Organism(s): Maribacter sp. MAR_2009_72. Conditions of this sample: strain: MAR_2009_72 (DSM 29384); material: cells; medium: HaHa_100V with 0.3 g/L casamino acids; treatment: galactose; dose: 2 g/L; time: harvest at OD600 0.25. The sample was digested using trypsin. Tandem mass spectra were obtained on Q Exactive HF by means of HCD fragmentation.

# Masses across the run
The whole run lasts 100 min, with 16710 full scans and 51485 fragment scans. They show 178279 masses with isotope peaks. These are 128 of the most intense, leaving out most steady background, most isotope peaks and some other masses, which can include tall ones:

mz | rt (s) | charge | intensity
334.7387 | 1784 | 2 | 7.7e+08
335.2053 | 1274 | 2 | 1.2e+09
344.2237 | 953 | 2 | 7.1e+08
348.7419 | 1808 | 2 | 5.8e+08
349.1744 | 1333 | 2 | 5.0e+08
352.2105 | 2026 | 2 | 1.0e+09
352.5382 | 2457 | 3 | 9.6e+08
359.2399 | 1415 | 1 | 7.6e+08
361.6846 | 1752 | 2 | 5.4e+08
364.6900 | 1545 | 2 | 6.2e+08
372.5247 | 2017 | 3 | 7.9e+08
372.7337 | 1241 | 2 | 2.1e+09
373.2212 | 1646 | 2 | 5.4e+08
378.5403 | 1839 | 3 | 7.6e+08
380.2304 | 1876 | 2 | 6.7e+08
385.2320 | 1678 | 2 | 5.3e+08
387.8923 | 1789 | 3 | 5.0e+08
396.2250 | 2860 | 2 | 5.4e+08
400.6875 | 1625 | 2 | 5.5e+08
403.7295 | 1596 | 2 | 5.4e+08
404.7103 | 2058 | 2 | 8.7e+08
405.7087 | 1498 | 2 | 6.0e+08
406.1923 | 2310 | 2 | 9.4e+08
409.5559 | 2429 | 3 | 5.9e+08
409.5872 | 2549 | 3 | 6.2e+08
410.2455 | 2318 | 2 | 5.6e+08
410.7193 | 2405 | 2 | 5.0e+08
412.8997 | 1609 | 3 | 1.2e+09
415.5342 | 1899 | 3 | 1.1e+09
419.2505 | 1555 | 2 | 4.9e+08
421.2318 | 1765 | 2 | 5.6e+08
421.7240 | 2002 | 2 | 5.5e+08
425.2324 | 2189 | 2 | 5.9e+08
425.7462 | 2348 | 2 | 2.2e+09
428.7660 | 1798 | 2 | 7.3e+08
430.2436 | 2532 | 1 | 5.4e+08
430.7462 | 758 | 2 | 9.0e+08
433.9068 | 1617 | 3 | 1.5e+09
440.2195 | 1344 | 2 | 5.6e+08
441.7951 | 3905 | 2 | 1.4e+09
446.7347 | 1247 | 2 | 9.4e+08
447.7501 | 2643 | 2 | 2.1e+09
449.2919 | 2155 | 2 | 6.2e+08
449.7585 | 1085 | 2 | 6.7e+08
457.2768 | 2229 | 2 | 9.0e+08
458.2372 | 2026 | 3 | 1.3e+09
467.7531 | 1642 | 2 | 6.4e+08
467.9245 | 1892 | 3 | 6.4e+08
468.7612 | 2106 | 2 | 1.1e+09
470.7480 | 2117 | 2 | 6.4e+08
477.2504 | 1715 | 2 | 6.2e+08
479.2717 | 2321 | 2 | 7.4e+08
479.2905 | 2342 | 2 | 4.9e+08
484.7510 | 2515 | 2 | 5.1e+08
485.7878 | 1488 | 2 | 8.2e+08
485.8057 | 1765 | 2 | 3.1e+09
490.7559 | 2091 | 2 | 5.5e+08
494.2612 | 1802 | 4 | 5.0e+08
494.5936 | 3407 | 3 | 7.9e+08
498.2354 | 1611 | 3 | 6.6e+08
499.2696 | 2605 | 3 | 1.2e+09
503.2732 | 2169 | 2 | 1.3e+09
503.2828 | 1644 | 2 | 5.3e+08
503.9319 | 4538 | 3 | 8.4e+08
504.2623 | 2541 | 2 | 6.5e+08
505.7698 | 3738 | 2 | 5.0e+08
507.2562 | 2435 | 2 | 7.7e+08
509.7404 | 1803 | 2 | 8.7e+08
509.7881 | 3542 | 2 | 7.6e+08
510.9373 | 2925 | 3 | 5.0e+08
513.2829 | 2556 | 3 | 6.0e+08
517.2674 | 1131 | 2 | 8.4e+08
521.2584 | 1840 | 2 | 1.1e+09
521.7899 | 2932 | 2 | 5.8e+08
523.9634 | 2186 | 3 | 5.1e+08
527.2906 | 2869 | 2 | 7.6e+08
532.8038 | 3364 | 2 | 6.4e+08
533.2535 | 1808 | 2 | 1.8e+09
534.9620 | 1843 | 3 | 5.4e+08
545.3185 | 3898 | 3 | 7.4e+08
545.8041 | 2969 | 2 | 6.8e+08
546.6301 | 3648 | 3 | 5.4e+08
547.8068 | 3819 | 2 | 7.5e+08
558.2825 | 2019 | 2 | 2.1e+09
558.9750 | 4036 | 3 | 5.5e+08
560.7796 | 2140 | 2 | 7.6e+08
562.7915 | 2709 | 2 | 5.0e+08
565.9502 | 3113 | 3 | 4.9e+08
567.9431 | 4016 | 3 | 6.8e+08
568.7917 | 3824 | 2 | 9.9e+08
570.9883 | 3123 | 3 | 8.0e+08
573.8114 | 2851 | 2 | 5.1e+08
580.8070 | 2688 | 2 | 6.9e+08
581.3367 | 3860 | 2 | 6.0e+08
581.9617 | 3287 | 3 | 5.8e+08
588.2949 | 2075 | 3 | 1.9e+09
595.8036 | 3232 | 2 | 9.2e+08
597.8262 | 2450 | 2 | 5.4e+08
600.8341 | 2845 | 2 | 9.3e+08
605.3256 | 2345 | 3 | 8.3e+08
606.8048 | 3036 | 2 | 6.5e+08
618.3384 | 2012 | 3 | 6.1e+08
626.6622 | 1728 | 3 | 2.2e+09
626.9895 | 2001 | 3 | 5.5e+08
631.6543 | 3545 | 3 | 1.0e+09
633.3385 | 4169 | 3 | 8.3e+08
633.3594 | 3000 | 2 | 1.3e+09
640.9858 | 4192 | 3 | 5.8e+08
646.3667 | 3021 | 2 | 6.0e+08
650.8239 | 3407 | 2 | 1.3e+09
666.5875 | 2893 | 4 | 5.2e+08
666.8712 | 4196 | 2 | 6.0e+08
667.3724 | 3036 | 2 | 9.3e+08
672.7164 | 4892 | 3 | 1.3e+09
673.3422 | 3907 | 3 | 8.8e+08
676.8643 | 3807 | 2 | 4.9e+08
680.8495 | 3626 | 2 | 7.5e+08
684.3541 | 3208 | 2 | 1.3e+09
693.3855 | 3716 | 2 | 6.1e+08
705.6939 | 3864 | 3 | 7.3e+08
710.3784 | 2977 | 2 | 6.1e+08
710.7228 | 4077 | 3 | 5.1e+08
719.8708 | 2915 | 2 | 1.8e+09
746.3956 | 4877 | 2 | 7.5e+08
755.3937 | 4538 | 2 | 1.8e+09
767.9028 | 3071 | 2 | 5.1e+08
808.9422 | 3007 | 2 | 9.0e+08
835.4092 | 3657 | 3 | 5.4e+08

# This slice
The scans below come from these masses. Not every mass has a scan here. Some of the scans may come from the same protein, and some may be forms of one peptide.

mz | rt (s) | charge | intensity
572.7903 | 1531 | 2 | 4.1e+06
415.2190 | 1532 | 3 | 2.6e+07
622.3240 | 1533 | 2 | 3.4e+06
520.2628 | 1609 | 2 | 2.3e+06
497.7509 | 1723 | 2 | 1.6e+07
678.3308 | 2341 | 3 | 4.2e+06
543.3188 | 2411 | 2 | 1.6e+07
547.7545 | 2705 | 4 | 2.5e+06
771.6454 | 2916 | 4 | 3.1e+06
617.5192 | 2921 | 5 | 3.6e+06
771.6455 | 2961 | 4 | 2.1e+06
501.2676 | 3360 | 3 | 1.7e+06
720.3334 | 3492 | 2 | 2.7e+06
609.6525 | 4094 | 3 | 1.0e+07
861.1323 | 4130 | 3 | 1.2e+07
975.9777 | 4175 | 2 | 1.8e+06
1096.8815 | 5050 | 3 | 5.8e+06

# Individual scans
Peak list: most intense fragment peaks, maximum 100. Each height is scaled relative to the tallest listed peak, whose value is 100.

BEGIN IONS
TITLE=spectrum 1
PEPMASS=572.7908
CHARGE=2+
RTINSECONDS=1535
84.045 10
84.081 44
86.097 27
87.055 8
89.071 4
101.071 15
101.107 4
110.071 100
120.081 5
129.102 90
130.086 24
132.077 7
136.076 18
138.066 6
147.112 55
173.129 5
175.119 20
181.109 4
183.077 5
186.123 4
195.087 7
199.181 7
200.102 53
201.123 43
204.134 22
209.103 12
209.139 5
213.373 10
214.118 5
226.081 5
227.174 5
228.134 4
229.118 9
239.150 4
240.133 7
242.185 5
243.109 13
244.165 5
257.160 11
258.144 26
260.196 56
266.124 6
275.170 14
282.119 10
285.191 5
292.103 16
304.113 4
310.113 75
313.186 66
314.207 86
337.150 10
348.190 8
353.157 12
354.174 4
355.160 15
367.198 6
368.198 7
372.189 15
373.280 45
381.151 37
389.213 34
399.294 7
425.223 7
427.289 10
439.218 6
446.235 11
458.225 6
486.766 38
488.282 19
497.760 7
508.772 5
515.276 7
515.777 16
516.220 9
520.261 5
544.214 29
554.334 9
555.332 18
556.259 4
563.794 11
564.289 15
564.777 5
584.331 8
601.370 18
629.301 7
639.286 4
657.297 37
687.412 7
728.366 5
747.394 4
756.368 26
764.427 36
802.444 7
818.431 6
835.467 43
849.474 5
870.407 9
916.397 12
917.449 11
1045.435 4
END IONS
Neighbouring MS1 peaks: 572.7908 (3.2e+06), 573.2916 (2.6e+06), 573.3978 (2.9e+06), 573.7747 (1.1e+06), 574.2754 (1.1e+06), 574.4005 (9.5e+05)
Fragment assignments:
110.071  immonium H
129.102  y1-H2O+
310.113  b3+
147.112  y1+
84.081  immonium K-NH3
835.467  y7+
486.766  y8++
657.297  b6+
381.151  b4+
764.427  y6+
389.213  y3+
544.214  b5+
86.097  immonium L/I
258.144  y2-NH3+
756.368  b7+
130.086  y1-NH3+
488.282  y4+
601.370  y5+
136.076  immonium Y
292.103  b3-H2O+
101.071  immonium Q
372.189  y3-NH3+
275.170  y2+
243.109  int(NQ)
209.103  int(HA)
353.157  a4+
257.160  y2-H2O+
84.045  immonium Q-NH3
282.119  a3+
516.220  a5+
870.407  b8+
348.190  int(AYL)
87.055  immonium N
515.276  y9++
195.087  int(GH)
629.301  a6+
818.431  y7-NH3+
266.124  int(GHA)
214.118  int(VN)
728.366  a7+
101.107  immonium K
747.394  y6-NH3+
181.109  int(HA-CO)
186.123  int(VN-CO)
639.286  b6-H2O+
What it could be:
1. DGHAYLVNQK (0.99)
Source protein: Amidohydrolase 3 domain-containing protein (SAMN05192545_2456, A0ABY0UNW1, Maribacter dokdonensis)

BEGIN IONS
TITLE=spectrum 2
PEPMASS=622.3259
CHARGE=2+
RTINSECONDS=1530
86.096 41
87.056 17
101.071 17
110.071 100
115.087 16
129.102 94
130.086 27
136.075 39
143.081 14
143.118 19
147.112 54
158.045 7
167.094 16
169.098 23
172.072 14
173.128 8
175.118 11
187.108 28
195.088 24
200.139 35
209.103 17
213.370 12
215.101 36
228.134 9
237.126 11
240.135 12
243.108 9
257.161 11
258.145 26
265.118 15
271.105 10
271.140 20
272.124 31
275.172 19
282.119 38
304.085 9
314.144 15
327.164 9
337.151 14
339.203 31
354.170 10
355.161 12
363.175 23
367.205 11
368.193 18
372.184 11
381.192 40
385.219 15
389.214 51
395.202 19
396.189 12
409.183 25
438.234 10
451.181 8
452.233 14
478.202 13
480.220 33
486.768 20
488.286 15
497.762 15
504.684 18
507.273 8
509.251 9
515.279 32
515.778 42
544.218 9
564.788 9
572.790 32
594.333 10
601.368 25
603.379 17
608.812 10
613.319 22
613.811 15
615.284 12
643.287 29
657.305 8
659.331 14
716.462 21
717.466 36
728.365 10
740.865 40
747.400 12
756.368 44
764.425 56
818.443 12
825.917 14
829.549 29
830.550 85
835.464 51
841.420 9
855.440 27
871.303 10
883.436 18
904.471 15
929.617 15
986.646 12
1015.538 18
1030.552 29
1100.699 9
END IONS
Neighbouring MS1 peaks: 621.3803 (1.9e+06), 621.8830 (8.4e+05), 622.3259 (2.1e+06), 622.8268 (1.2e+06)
Relative to scan 1, the neutral mass is about 99.07 Da heavier. The two peak together, so the shorter may have broken off the longer in the ion source. The peaks in common include scan 1's y2+, y3+, y4+, y5+, y6+, y7+, y8++ and y9++. Moved by the same mass: that scan's b3+ to 409.183 (b4+ here), b4+ to 480.220 (b5+ here), b5+ to 643.287 (b6+ here), b6+ to 756.368 (b7+ here), b7+ to 855.440 (b8+ here).
Fragment assignments:
110.071  immonium H
129.102  y1-H2O+
764.425  y6+
147.112  y1+
835.464  y7+
389.214  y3+
756.368  b7+
86.096  immonium L/I
381.192  a4+
136.075  immonium Y
215.101  b2+
480.220  b5+
572.790  y10++
515.279  y9++
272.124  b3+
643.287  b6+
187.108  a2+
855.440  b8+
130.086  y1-NH3+
258.145  y2-NH3+
601.368  y5+
409.183  b4+
195.088  int(GH)
613.319  parent-H2O++
486.768  y8++
275.172  y2+
87.056  immonium N
209.103  int(HA)
101.071  immonium Q
167.094  int(GH-CO)
488.286  y4+
613.811  parent-NH3++
747.400  y6-NH3+
818.443  y7-NH3+
372.184  y3-NH3+
257.161  y2-H2O+
243.108  int(NQ)
What it could be:
1. VDGHAYLVNQK (0.99)
Source protein: Amidohydrolase 3 domain-containing protein (SAMN05192545_2456, A0ABY0UNW1, Maribacter dokdonensis)
Looks chimeric with: AANGVIIINTKK (2+), giving b2+ 143.081, b4+ 314.144, y5+ 603.379, y6+ 716.462, y7+ 829.549

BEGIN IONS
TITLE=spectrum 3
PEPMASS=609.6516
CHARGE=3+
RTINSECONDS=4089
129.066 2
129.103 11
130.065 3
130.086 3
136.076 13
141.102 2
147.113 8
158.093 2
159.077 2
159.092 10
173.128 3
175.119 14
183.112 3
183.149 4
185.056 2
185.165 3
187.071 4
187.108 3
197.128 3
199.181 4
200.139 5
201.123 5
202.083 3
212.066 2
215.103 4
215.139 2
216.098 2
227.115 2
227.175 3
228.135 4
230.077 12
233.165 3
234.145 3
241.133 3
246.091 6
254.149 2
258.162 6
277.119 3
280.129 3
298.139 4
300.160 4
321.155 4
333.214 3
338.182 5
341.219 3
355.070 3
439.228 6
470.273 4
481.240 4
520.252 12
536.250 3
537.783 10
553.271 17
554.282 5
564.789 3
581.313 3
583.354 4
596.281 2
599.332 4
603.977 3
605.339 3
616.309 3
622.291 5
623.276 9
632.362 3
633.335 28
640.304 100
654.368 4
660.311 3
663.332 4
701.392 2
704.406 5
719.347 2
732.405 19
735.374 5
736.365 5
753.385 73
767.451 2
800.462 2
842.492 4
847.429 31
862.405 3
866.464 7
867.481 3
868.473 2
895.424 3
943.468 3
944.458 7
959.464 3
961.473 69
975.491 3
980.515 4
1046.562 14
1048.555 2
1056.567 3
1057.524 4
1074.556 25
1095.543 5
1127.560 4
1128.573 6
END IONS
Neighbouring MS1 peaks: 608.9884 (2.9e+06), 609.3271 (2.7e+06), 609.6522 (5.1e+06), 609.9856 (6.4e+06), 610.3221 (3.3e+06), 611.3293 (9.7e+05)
Fragment assignments:
640.304  y5+
753.385  y6+
961.473  b8+
847.429  b7+
633.335  b5+
1074.556  b9+
732.405  b6+
553.271  y4+
1046.562  a9+
175.119  y1+
136.076  immonium Y
520.252  b4+
230.077  int(DN)
537.783  b9++
623.276  y5-NH3+
866.464  y7+
439.228  y3+
200.139  int(NL-CO)
735.374  y6-H2O+
622.291  y5-H2O+
736.365  y6-NH3+
201.123  int(LS)
1095.543  y9+
338.182  y2+
704.406  a6+
1057.524  b9-NH3+
199.181  int(LL-CO)
215.103  int(VD)
980.515  y8+
321.155  y2-NH3+
481.240  b8++
228.135  int(NL)
183.112  int(LS-H2O)
187.108  int(VD-CO)
605.339  a5+
536.250  y4-NH3+
202.083  int(SN)
943.468  b8-H2O+
173.128  int(LS-CO)
616.309  b5-NH3+
277.119  int(FE)
227.175  int(LL)
341.219  int(NLL)
603.977  parent-NH3+++
158.093  y1-NH3+
216.098  int(NT)
227.115  b2-NH3+
What it could be:
1. SRFELVDNLLSNTYR (0.99)

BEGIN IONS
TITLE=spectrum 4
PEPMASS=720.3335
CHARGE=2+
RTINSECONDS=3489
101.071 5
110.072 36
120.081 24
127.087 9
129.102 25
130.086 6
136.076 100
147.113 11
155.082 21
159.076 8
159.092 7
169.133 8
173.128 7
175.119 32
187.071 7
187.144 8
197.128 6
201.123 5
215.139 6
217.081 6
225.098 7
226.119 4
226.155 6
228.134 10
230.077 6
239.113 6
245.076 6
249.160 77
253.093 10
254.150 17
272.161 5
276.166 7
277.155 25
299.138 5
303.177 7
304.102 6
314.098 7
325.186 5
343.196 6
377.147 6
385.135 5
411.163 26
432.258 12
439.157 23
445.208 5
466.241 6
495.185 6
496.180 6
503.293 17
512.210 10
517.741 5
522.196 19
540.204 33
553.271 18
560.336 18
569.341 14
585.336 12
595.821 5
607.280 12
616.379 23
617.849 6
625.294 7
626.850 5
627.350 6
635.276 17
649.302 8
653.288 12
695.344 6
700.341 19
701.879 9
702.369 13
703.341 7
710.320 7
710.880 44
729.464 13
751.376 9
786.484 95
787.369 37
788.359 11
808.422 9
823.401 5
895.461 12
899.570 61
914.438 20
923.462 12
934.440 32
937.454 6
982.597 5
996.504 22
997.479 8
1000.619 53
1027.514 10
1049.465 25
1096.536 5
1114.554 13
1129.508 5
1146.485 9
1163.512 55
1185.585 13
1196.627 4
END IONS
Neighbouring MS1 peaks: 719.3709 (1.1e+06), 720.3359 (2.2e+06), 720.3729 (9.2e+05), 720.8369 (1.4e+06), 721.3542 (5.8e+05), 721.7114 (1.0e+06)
Fragment assignments:
136.076  immonium Y
249.160  a2+
1163.512  y9+
787.369  y6+
175.119  y1+
934.440  y7+
277.155  b2+
1049.465  y8+
120.081  immonium F
700.341  y5+
553.271  y4+
635.276  b5-H2O+
653.288  b5+
1146.485  y9-NH3+
625.294  a5+
303.177  y2+
377.147  int(NDF)
466.241  y3+
101.071  immonium Q
What it could be:
1. YLNDFSFSYQR (0.99)

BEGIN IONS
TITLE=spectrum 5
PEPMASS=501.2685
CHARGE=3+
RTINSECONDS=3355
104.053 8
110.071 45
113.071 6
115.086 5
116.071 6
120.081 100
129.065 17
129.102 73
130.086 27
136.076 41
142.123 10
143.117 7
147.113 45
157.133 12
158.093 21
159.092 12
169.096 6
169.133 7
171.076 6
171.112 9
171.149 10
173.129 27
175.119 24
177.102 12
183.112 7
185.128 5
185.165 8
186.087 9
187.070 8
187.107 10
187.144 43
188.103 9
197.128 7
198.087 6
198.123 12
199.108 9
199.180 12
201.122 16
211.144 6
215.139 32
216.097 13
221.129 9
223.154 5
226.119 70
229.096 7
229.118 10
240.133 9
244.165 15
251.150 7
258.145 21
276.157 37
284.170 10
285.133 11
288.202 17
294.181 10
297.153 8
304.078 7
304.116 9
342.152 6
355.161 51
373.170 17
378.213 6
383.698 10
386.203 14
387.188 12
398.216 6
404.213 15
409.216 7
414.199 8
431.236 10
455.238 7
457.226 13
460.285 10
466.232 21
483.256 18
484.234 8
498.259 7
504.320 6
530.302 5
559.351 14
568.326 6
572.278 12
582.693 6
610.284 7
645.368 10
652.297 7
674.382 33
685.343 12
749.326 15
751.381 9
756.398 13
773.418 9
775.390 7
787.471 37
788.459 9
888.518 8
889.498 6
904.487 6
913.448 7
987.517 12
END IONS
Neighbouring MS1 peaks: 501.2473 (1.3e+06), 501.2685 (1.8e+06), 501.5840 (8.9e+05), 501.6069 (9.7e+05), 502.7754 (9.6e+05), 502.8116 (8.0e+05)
Fragment assignments:
120.081  immonium F
129.102  y1-H2O+
110.071  immonium H
147.113  y1+
130.086  y1-NH3+
216.097  b2+
756.398  y6-NH3+
987.517  y8+
431.236  y3+
284.170  y2+
645.368  y5+
188.103  a2+
773.418  y6+
297.153  b3-H2O+
498.259  b5-NH3+
398.216  int(IFH)
198.087  b2-H2O+
378.213  y6-H2O++
What it could be:
1. NTVSIDVQTIFHK (0.90)

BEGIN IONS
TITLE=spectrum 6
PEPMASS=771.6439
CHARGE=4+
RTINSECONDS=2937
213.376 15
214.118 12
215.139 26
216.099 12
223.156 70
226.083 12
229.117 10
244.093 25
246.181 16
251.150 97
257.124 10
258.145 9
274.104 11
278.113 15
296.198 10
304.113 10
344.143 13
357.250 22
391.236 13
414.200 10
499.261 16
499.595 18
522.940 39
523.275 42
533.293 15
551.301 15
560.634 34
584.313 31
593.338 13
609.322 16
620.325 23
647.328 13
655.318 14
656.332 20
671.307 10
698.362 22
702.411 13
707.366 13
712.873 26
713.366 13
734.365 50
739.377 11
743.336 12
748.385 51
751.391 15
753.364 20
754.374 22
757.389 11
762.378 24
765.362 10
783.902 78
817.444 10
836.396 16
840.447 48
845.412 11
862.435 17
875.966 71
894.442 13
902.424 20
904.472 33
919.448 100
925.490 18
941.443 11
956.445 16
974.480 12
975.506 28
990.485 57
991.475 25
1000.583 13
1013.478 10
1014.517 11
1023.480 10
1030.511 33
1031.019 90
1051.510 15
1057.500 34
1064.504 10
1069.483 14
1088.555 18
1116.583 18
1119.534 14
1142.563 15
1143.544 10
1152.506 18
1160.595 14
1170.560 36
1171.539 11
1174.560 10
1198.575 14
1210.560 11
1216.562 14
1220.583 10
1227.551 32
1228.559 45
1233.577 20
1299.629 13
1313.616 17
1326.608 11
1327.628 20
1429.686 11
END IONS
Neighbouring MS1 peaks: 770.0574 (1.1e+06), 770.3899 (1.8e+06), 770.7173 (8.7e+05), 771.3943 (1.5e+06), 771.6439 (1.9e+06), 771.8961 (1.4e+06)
Fragment assignments:
919.448  y9+
251.150  b2+
783.902  b15++
875.966  b17++
223.156  a2+
990.485  y10+
748.385  b14++
734.365  y7+
840.447  b16++
523.275  b15+++ M+1
522.940  b15+++
560.634  b16+++
584.313  b17+++
712.873  b13++
215.139  int(LT)
244.093  int(NE)
620.325  y6+
698.362  b20+++
902.424  y9-NH3+
1233.577  y12+
656.332  b12++
499.595  b14+++ M+1
925.490  b18++
862.435  y8+
499.261  b14+++
246.181  y2+
533.293  y5+
1119.534  y11+
1216.562  y12-NH3+
593.338  b6+
647.328  b12-H2O++
214.118  int(VN)
226.083  int(NE-H2O)
216.099  int(NE-CO)
845.412  y8-NH3+
739.377  b14-H2O++
414.200  int(AVNE)
257.124  int(AGQ)
229.117  int(ID)
258.145  y5-H2O++
What it could be:
1. HLTAGIIDEHSHIAALAVNEAGQNSSAEVK as its M+1 isotope (0.98)

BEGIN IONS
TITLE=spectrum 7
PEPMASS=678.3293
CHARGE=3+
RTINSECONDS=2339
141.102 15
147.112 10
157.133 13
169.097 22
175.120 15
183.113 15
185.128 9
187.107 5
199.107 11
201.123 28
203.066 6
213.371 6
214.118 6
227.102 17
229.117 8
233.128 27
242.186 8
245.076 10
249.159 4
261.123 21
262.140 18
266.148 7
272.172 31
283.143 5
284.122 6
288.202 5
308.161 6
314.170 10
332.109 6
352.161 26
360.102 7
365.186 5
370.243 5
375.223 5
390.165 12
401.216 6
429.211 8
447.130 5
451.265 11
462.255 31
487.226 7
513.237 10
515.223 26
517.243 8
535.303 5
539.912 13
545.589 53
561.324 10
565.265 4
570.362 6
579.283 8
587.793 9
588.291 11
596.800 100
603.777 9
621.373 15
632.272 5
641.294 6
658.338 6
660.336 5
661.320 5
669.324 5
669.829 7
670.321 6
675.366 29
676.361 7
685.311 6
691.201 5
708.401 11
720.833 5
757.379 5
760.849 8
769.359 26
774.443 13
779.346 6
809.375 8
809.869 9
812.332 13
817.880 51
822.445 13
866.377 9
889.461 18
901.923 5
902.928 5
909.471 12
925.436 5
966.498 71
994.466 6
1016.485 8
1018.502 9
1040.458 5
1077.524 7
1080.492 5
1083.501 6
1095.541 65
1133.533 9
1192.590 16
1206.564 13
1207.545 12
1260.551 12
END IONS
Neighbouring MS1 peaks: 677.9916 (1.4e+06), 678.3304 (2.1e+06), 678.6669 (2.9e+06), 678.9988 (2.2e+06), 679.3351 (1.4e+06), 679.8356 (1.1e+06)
Fragment assignments:
817.880  y14++
201.123  a2+
769.359  y13++
1206.564  y10+
603.777  y10++
866.377  y7+
229.117  b2+
517.243  y4+
809.375  y14-NH3++
760.849  y13-NH3++
779.346  y6+
685.311  y11++
308.161  b3-H2O+
994.466  y8+
632.272  y5+
720.833  y12++
901.923  y16++
What it could be:
1. EVPAPPAYPDKSFDNNRN as its M+2 isotope (0.99)

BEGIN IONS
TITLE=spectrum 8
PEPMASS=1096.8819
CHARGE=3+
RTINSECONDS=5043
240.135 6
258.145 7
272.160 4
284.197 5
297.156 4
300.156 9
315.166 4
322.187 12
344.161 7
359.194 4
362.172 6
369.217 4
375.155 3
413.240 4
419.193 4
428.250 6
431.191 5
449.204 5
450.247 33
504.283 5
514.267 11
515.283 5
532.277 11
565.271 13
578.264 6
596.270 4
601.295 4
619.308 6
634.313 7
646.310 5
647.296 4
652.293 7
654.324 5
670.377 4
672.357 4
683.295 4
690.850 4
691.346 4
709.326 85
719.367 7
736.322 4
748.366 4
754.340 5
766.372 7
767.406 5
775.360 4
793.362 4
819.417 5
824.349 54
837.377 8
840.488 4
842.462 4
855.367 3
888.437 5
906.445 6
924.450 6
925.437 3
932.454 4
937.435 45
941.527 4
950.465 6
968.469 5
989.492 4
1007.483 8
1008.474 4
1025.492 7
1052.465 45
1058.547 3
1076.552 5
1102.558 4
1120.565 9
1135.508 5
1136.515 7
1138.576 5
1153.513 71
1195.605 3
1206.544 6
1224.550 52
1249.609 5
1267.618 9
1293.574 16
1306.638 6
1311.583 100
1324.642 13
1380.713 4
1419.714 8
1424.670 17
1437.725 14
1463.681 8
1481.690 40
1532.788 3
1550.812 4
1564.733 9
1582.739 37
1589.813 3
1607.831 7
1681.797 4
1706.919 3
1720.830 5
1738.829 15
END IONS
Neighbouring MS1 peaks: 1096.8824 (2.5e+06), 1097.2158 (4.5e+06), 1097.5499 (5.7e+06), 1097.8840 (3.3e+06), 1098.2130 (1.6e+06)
Fragment assignments: no assignments
What it could be: unidentified

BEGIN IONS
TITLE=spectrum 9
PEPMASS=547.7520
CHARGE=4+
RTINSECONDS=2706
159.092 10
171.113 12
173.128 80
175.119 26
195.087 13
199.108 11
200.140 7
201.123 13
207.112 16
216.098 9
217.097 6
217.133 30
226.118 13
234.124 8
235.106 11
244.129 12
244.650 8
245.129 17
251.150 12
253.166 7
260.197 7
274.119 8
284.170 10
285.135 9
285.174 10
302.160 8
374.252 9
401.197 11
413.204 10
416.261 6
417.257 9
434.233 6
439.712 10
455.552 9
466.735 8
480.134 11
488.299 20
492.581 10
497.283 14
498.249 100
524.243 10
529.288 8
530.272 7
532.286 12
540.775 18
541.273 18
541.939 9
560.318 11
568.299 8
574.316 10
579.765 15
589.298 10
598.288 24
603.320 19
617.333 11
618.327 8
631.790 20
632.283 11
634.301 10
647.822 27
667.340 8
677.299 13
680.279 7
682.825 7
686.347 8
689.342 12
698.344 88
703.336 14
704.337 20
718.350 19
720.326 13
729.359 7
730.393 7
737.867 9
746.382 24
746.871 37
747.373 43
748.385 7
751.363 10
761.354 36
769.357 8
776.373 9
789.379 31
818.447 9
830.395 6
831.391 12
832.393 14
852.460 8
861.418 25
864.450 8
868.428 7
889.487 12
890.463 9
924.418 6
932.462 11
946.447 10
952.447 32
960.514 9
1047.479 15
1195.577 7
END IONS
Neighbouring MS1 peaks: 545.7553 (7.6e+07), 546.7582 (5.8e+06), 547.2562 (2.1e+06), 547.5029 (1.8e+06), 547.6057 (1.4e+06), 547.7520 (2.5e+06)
Fragment assignments:
761.354  b7+
175.119  y1+
746.382  y6+
704.337  b6+
631.790  y10++
579.765  y9-NH3++
1047.479  y8+
532.286  b4+
617.333  y5+
932.462  y7+
524.243  y8++
589.298  b5+
159.092  immonium W
374.252  y3+
417.257  b3+
466.735  y7++
729.359  y6-NH3+
253.166  b2-NH3+
924.418  b8+
What it could be:
1. IRFDGDGYSQDWENEAKR as its M+2 isotope (0.90)
2. IRFDGDGYSQ[Deamidated]DWENEAKR as its M+1 isotope (0.05)

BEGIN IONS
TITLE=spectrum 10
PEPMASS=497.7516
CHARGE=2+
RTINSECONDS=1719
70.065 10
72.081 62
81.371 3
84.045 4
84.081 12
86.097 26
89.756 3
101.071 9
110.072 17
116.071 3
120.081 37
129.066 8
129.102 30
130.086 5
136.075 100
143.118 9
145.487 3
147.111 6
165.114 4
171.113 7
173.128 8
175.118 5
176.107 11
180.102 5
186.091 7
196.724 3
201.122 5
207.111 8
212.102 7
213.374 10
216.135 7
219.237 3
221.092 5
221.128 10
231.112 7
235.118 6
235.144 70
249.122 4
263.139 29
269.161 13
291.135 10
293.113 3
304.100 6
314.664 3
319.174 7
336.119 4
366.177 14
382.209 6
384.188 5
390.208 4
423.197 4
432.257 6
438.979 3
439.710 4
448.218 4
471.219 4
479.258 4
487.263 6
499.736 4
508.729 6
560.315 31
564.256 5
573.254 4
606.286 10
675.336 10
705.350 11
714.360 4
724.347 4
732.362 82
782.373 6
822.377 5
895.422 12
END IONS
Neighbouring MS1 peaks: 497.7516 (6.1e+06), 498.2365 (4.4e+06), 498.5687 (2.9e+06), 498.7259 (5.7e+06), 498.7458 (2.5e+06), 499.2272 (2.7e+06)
Fragment assignments:
136.075  immonium Y
732.362  y8+
235.144  a2+
72.081  immonium V
560.315  y6+
263.139  b2+
86.097  immonium L/I
895.422  y9+
675.336  y7+
101.071  int(GA-CO)
143.118  int(LG-CO)
129.066  int(GA)
319.174  y3+
171.113  int(LG)
432.257  y4+
175.118  y1+
221.092  int(YG)
439.710  y9-NH3++
448.218  y9++
336.119  int(YGD)
714.360  y8-H2O+
What it could be:
1. VYGDGALGSR (0.99)
Source protein: Amidohydrolase 3 domain-containing protein (SAMN05192545_2456, A0ABY0UNW1, Maribacter dokdonensis)

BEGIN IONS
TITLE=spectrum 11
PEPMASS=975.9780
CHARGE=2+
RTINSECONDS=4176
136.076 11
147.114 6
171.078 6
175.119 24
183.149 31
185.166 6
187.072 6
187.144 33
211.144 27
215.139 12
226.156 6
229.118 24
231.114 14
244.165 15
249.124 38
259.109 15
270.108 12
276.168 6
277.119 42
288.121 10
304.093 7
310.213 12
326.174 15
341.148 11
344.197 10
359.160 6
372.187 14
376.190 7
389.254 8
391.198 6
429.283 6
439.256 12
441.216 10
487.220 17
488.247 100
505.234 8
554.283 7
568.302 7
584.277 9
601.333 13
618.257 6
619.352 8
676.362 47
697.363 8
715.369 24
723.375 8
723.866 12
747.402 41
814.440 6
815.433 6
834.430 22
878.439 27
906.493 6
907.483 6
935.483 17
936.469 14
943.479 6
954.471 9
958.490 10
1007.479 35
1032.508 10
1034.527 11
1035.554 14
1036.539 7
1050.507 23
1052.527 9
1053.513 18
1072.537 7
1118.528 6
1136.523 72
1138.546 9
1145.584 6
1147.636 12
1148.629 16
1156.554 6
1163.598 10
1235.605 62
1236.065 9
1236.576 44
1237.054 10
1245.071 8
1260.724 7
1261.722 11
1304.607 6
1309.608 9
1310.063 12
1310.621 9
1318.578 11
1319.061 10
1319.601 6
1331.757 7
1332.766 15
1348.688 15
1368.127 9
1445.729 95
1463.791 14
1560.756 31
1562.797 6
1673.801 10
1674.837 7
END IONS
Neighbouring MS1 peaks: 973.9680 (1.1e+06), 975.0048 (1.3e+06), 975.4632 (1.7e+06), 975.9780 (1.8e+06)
Fragment assignments:
488.247  y4+
1445.729  y12+
1136.523  y9+
1235.605  b10+
277.119  b2+
249.124  a2+
1007.479  y8+
183.149  int(PI-CO)
1560.756  y13+
878.439  y7+
211.144  int(PI)
715.369  b6+
175.119  y1+
229.118  int(ID)
487.220  b4-H2O+
259.109  b2-H2O+
1348.688  y11+
326.174  int(IDP)
372.187  b3-H2O+
601.333  y5+
310.213  int(PIV)
439.256  int(IDPI)
136.076  immonium Y
584.277  b5-H2O+
723.375  y12++
697.363  b6-H2O+
505.234  b4+
568.302  int(PIVEE)
1072.537  b9+
376.190  int(FID)
814.440  b7+
943.479  b8+
391.198  y3+
1118.528  y9-H2O+
What it could be:
1. EFIDPIVEEYNIPSER as its M+1 isotope (0.99)

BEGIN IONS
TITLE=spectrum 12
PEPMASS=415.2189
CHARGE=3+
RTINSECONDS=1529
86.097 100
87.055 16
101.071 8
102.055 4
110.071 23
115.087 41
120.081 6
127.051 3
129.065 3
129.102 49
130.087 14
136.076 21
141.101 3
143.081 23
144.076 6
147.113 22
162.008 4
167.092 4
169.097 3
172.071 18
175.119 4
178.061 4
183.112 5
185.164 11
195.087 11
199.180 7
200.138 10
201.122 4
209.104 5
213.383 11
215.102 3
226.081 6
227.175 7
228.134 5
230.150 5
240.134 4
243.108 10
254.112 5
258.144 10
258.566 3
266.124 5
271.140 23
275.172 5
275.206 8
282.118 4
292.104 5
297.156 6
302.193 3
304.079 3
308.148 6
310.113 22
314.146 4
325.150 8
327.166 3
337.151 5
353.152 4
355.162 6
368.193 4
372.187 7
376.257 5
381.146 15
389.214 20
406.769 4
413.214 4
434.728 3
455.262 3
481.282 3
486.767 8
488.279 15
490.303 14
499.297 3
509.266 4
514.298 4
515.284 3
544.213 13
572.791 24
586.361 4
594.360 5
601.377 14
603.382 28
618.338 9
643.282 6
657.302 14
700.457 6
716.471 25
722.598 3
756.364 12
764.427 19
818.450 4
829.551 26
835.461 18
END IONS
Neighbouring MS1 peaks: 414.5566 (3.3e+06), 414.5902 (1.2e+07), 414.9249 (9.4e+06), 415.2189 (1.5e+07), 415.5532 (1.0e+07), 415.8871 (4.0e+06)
Same neutral mass as scan 2, at another charge and at about the same time. The peaks in common include scan 2's y3+, y4+, y5+, y6+, y7+, y8++, y9++ and y10++.
Fragment assignments:
86.097  immonium L/I
129.102  y1-H2O+
572.791  y10++
110.071  immonium H
310.113  int(DGH)
147.113  y1+
136.076  immonium Y
389.214  y3+
764.427  y6+
835.461  y7+
87.055  immonium N
488.279  y4+
130.087  y1-NH3+
601.377  y5+
756.364  b7+
258.144  y2-NH3+
486.767  y8++
101.071  immonium Q
372.187  y3-NH3+
643.282  b6+
266.124  int(GHA)
254.112  b3-H2O+
275.172  y2+
818.450  y7-NH3+
215.102  b2+
455.262  int(LVNQ)
515.284  y9++
What it could be:
1. VDGHAYLVNQK (0.99)
Source protein: Amidohydrolase 3 domain-containing protein (SAMN05192545_2456, A0ABY0UNW1, Maribacter dokdonensis)
Looks chimeric with: AANGVIIINTKK (3+), giving b2+ 143.081, y2+ 275.206, b4+ 314.146, y3+ 376.257, b5+ 413.214, y5+ 603.382, y7+ 829.551

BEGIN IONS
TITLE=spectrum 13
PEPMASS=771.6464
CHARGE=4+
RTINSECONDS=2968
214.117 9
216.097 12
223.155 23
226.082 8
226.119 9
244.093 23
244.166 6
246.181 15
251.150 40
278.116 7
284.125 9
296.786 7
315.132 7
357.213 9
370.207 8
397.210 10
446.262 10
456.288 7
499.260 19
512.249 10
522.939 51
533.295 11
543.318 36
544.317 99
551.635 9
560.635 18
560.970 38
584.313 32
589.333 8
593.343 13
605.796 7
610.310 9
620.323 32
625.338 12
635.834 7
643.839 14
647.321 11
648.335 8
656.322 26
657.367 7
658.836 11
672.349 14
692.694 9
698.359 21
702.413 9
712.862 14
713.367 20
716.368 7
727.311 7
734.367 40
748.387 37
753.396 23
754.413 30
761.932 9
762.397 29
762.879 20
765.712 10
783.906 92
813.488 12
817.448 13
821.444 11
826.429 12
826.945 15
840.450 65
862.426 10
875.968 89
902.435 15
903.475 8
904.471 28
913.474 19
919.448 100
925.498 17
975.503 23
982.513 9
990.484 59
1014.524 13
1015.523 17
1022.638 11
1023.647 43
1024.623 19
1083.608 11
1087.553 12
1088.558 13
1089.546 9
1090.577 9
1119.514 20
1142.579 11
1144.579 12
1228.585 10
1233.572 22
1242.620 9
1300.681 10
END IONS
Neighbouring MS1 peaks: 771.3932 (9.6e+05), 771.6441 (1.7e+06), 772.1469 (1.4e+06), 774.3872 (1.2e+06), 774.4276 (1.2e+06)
Fragment assignments:
919.448  y9+
783.906  b15++
875.968  b17++
840.450  b16++
990.484  y10+
522.939  b15+++
734.367  y7+
251.150  b2+
560.970  b16+++ M+1
748.387  b14++
584.313  b17+++
620.323  y6+
656.322  b12++
244.093  int(NE)
223.155  a2+
1233.572  y12+
698.359  b20+++
713.367  b13++ M+1
1119.514  y11+
499.260  b14+++
560.635  b16+++
925.498  b18++
246.181  y2+
712.862  b13++
1088.558  b10+ M+1
593.343  b6+
1087.553  b10+
216.097  int(NE-CO)
821.444  b8+
647.321  b12-H2O++
533.295  y5+
862.426  y8+
446.262  y4+
982.513  b19++
357.213  y3-H2O+
214.117  int(VN)
226.082  int(NE-H2O)
315.132  int(NEA)
What it could be:
1. HLTAGIIDEHSHIAALAVNEAGQNSSAEVK as its M+1 isotope (0.99)

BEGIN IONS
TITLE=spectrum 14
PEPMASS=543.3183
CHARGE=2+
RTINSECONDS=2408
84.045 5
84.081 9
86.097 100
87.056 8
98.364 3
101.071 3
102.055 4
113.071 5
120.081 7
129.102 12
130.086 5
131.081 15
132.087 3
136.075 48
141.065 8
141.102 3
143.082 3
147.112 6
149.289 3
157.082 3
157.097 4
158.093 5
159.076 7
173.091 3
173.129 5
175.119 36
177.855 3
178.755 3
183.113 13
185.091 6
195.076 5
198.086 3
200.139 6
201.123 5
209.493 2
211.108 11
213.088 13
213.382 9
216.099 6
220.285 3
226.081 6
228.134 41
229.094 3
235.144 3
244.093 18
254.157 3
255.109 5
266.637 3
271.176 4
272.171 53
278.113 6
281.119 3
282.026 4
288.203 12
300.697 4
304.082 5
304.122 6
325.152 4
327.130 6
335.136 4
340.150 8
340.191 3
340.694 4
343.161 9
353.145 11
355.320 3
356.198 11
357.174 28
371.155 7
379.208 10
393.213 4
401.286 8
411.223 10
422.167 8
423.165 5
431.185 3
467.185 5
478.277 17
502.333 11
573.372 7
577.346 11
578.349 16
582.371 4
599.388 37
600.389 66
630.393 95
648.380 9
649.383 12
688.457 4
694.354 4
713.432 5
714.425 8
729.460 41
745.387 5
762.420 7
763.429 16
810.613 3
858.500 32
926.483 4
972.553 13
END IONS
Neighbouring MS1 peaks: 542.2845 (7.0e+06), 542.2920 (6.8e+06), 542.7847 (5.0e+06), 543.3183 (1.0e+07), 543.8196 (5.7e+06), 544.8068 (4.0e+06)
Fragment assignments: no assignments
What it could be: unassigned

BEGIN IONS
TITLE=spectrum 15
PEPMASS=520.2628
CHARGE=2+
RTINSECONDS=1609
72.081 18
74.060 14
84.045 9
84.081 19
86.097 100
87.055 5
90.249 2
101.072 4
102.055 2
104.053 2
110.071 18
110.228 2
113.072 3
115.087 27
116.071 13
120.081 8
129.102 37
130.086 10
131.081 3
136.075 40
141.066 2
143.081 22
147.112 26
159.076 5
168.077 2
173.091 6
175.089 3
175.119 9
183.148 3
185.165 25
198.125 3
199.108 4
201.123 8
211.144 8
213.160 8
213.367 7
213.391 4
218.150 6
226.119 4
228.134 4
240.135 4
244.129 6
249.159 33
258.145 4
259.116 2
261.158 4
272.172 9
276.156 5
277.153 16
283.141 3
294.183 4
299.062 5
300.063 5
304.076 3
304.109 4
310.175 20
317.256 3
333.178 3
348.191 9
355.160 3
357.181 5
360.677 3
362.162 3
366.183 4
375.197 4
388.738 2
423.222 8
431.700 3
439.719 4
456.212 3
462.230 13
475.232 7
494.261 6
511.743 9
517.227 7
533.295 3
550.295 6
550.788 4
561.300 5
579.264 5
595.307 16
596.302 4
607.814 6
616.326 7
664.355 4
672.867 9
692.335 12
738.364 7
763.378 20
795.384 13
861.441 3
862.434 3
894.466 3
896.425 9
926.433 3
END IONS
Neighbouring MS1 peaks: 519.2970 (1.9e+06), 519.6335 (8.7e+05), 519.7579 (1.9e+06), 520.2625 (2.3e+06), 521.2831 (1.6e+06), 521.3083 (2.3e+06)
Fragment assignments:
86.097  immonium L/I
136.075  immonium Y
129.102  y1-H2O+
249.159  a2+
147.112  y1+
763.378  y7+
84.081  immonium K-NH3
72.081  immonium V
277.153  b2+
462.230  y4+
692.335  y6+
130.086  y1-NH3+
511.743  parent-NH3++
348.191  b3+
244.129  y2-NH3+
87.055  immonium N
561.300  y5+
375.197  y3+
261.158  y2+
926.433  y8+
104.053  immonium M
What it could be:
1. IYAMVSNNK (0.90)
Source protein: Amidohydrolase 3 domain-containing protein (SAMN05192545_2456, A0ABY0UNW1, Maribacter dokdonensis)

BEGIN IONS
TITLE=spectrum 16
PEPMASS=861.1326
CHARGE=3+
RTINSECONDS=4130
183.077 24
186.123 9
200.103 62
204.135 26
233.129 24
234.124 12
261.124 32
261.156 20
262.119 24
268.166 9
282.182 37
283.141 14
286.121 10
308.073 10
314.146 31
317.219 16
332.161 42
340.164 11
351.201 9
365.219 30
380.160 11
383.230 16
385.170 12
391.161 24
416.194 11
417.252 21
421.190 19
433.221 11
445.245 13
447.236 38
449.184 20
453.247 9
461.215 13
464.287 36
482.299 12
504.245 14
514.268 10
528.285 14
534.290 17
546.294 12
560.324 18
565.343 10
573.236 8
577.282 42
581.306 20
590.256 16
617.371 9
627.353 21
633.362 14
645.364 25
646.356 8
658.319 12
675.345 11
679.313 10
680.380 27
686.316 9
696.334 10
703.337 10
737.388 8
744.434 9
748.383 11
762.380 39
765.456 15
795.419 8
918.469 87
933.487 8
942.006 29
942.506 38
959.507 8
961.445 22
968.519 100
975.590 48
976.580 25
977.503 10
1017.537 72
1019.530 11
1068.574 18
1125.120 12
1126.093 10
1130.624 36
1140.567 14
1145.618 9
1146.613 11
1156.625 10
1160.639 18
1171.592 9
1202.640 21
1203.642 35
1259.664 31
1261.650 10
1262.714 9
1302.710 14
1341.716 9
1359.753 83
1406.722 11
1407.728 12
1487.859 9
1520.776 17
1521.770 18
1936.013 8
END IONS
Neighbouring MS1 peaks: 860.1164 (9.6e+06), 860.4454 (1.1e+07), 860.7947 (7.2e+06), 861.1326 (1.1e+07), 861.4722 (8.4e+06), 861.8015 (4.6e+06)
Fragment assignments:
968.519  y18++
1359.753  y13+
975.590  y9+
332.161  b3+
577.282  int(PMGYK)
282.182  int(PAL)
464.287  y4+
1203.642  b11-H2O+
261.124  b2+
314.146  b3-H2O+
680.380  y13++
204.135  y2+
645.364  b6+
233.129  a2+
417.252  a4+
627.353  b6-H2O+
449.184  int(PMGY)
1160.639  y22++
1068.574  y20++
383.230  y7++
317.219  y3+
765.456  y7+
528.285  b5-H2O+
445.245  b4+
385.170  int(PTGE)
482.299  int(PALTV)
1125.120  y21++
546.294  b5+
565.343  y5+
286.121  int(PMG)
617.371  a6+
1487.859  y14+
744.434  y14++
1262.714  y12+
186.123  y2-H2O+
959.507  y18-H2O++
1936.013  y18+
What it could be:
1. YPALTVPMGYKPTGEPISLTFIGK as its M+1 isotope (0.99)

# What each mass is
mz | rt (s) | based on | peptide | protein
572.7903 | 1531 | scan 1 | DGHAYLVNQK | Amidohydrolase 3 domain-containing protein (A0ABY0UNW1)
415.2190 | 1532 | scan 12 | VDGHAYLVNQK | Amidohydrolase 3 domain-containing protein (A0ABY0UNW1)
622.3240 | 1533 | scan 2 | VDGHAYLVNQK | Amidohydrolase 3 domain-containing protein (A0ABY0UNW1)
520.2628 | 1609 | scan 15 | IYAMVSNNK | Amidohydrolase 3 domain-containing protein (A0ABY0UNW1)
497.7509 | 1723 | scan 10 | VYGDGALGSR | Amidohydrolase 3 domain-containing protein (A0ABY0UNW1)
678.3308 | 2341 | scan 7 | EVPAPPAYPDKSFDNNRN as its M+2 isotope | -
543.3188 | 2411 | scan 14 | unlabelled | -
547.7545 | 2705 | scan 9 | IRFDGDGYSQDWENEAKR as its M+2 isotope | -
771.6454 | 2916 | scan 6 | HLTAGIIDEHSHIAALAVNEAGQNSSAEVK as its M+1 isotope | -
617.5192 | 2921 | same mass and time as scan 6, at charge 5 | HLTAGIIDEHSHIAALAVNEAGQNSSAEVK as its M+1 isotope | -
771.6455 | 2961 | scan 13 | HLTAGIIDEHSHIAALAVNEAGQNSSAEVK as its M+1 isotope | -
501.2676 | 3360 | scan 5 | NTVSIDVQTIFHK | -
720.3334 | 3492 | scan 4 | YLNDFSFSYQR | -
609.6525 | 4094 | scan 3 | SRFELVDNLLSNTYR | -
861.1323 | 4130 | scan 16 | YPALTVPMGYKPTGEPISLTFIGK as its M+1 isotope | -
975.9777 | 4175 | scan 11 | EFIDPIVEEYNIPSER as its M+1 isotope | -
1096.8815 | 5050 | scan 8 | unlabelled | -

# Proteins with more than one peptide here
- Scans 1, 2, 10, 12 and 15: 4 peptides of Amidohydrolase 3 domain-containing protein (SAMN05192545_2456, A0ABY0UNW1, Maribacter dokdonensis). These scans cover residues 143-153, 251-259 and 283-292 of its 524 residues.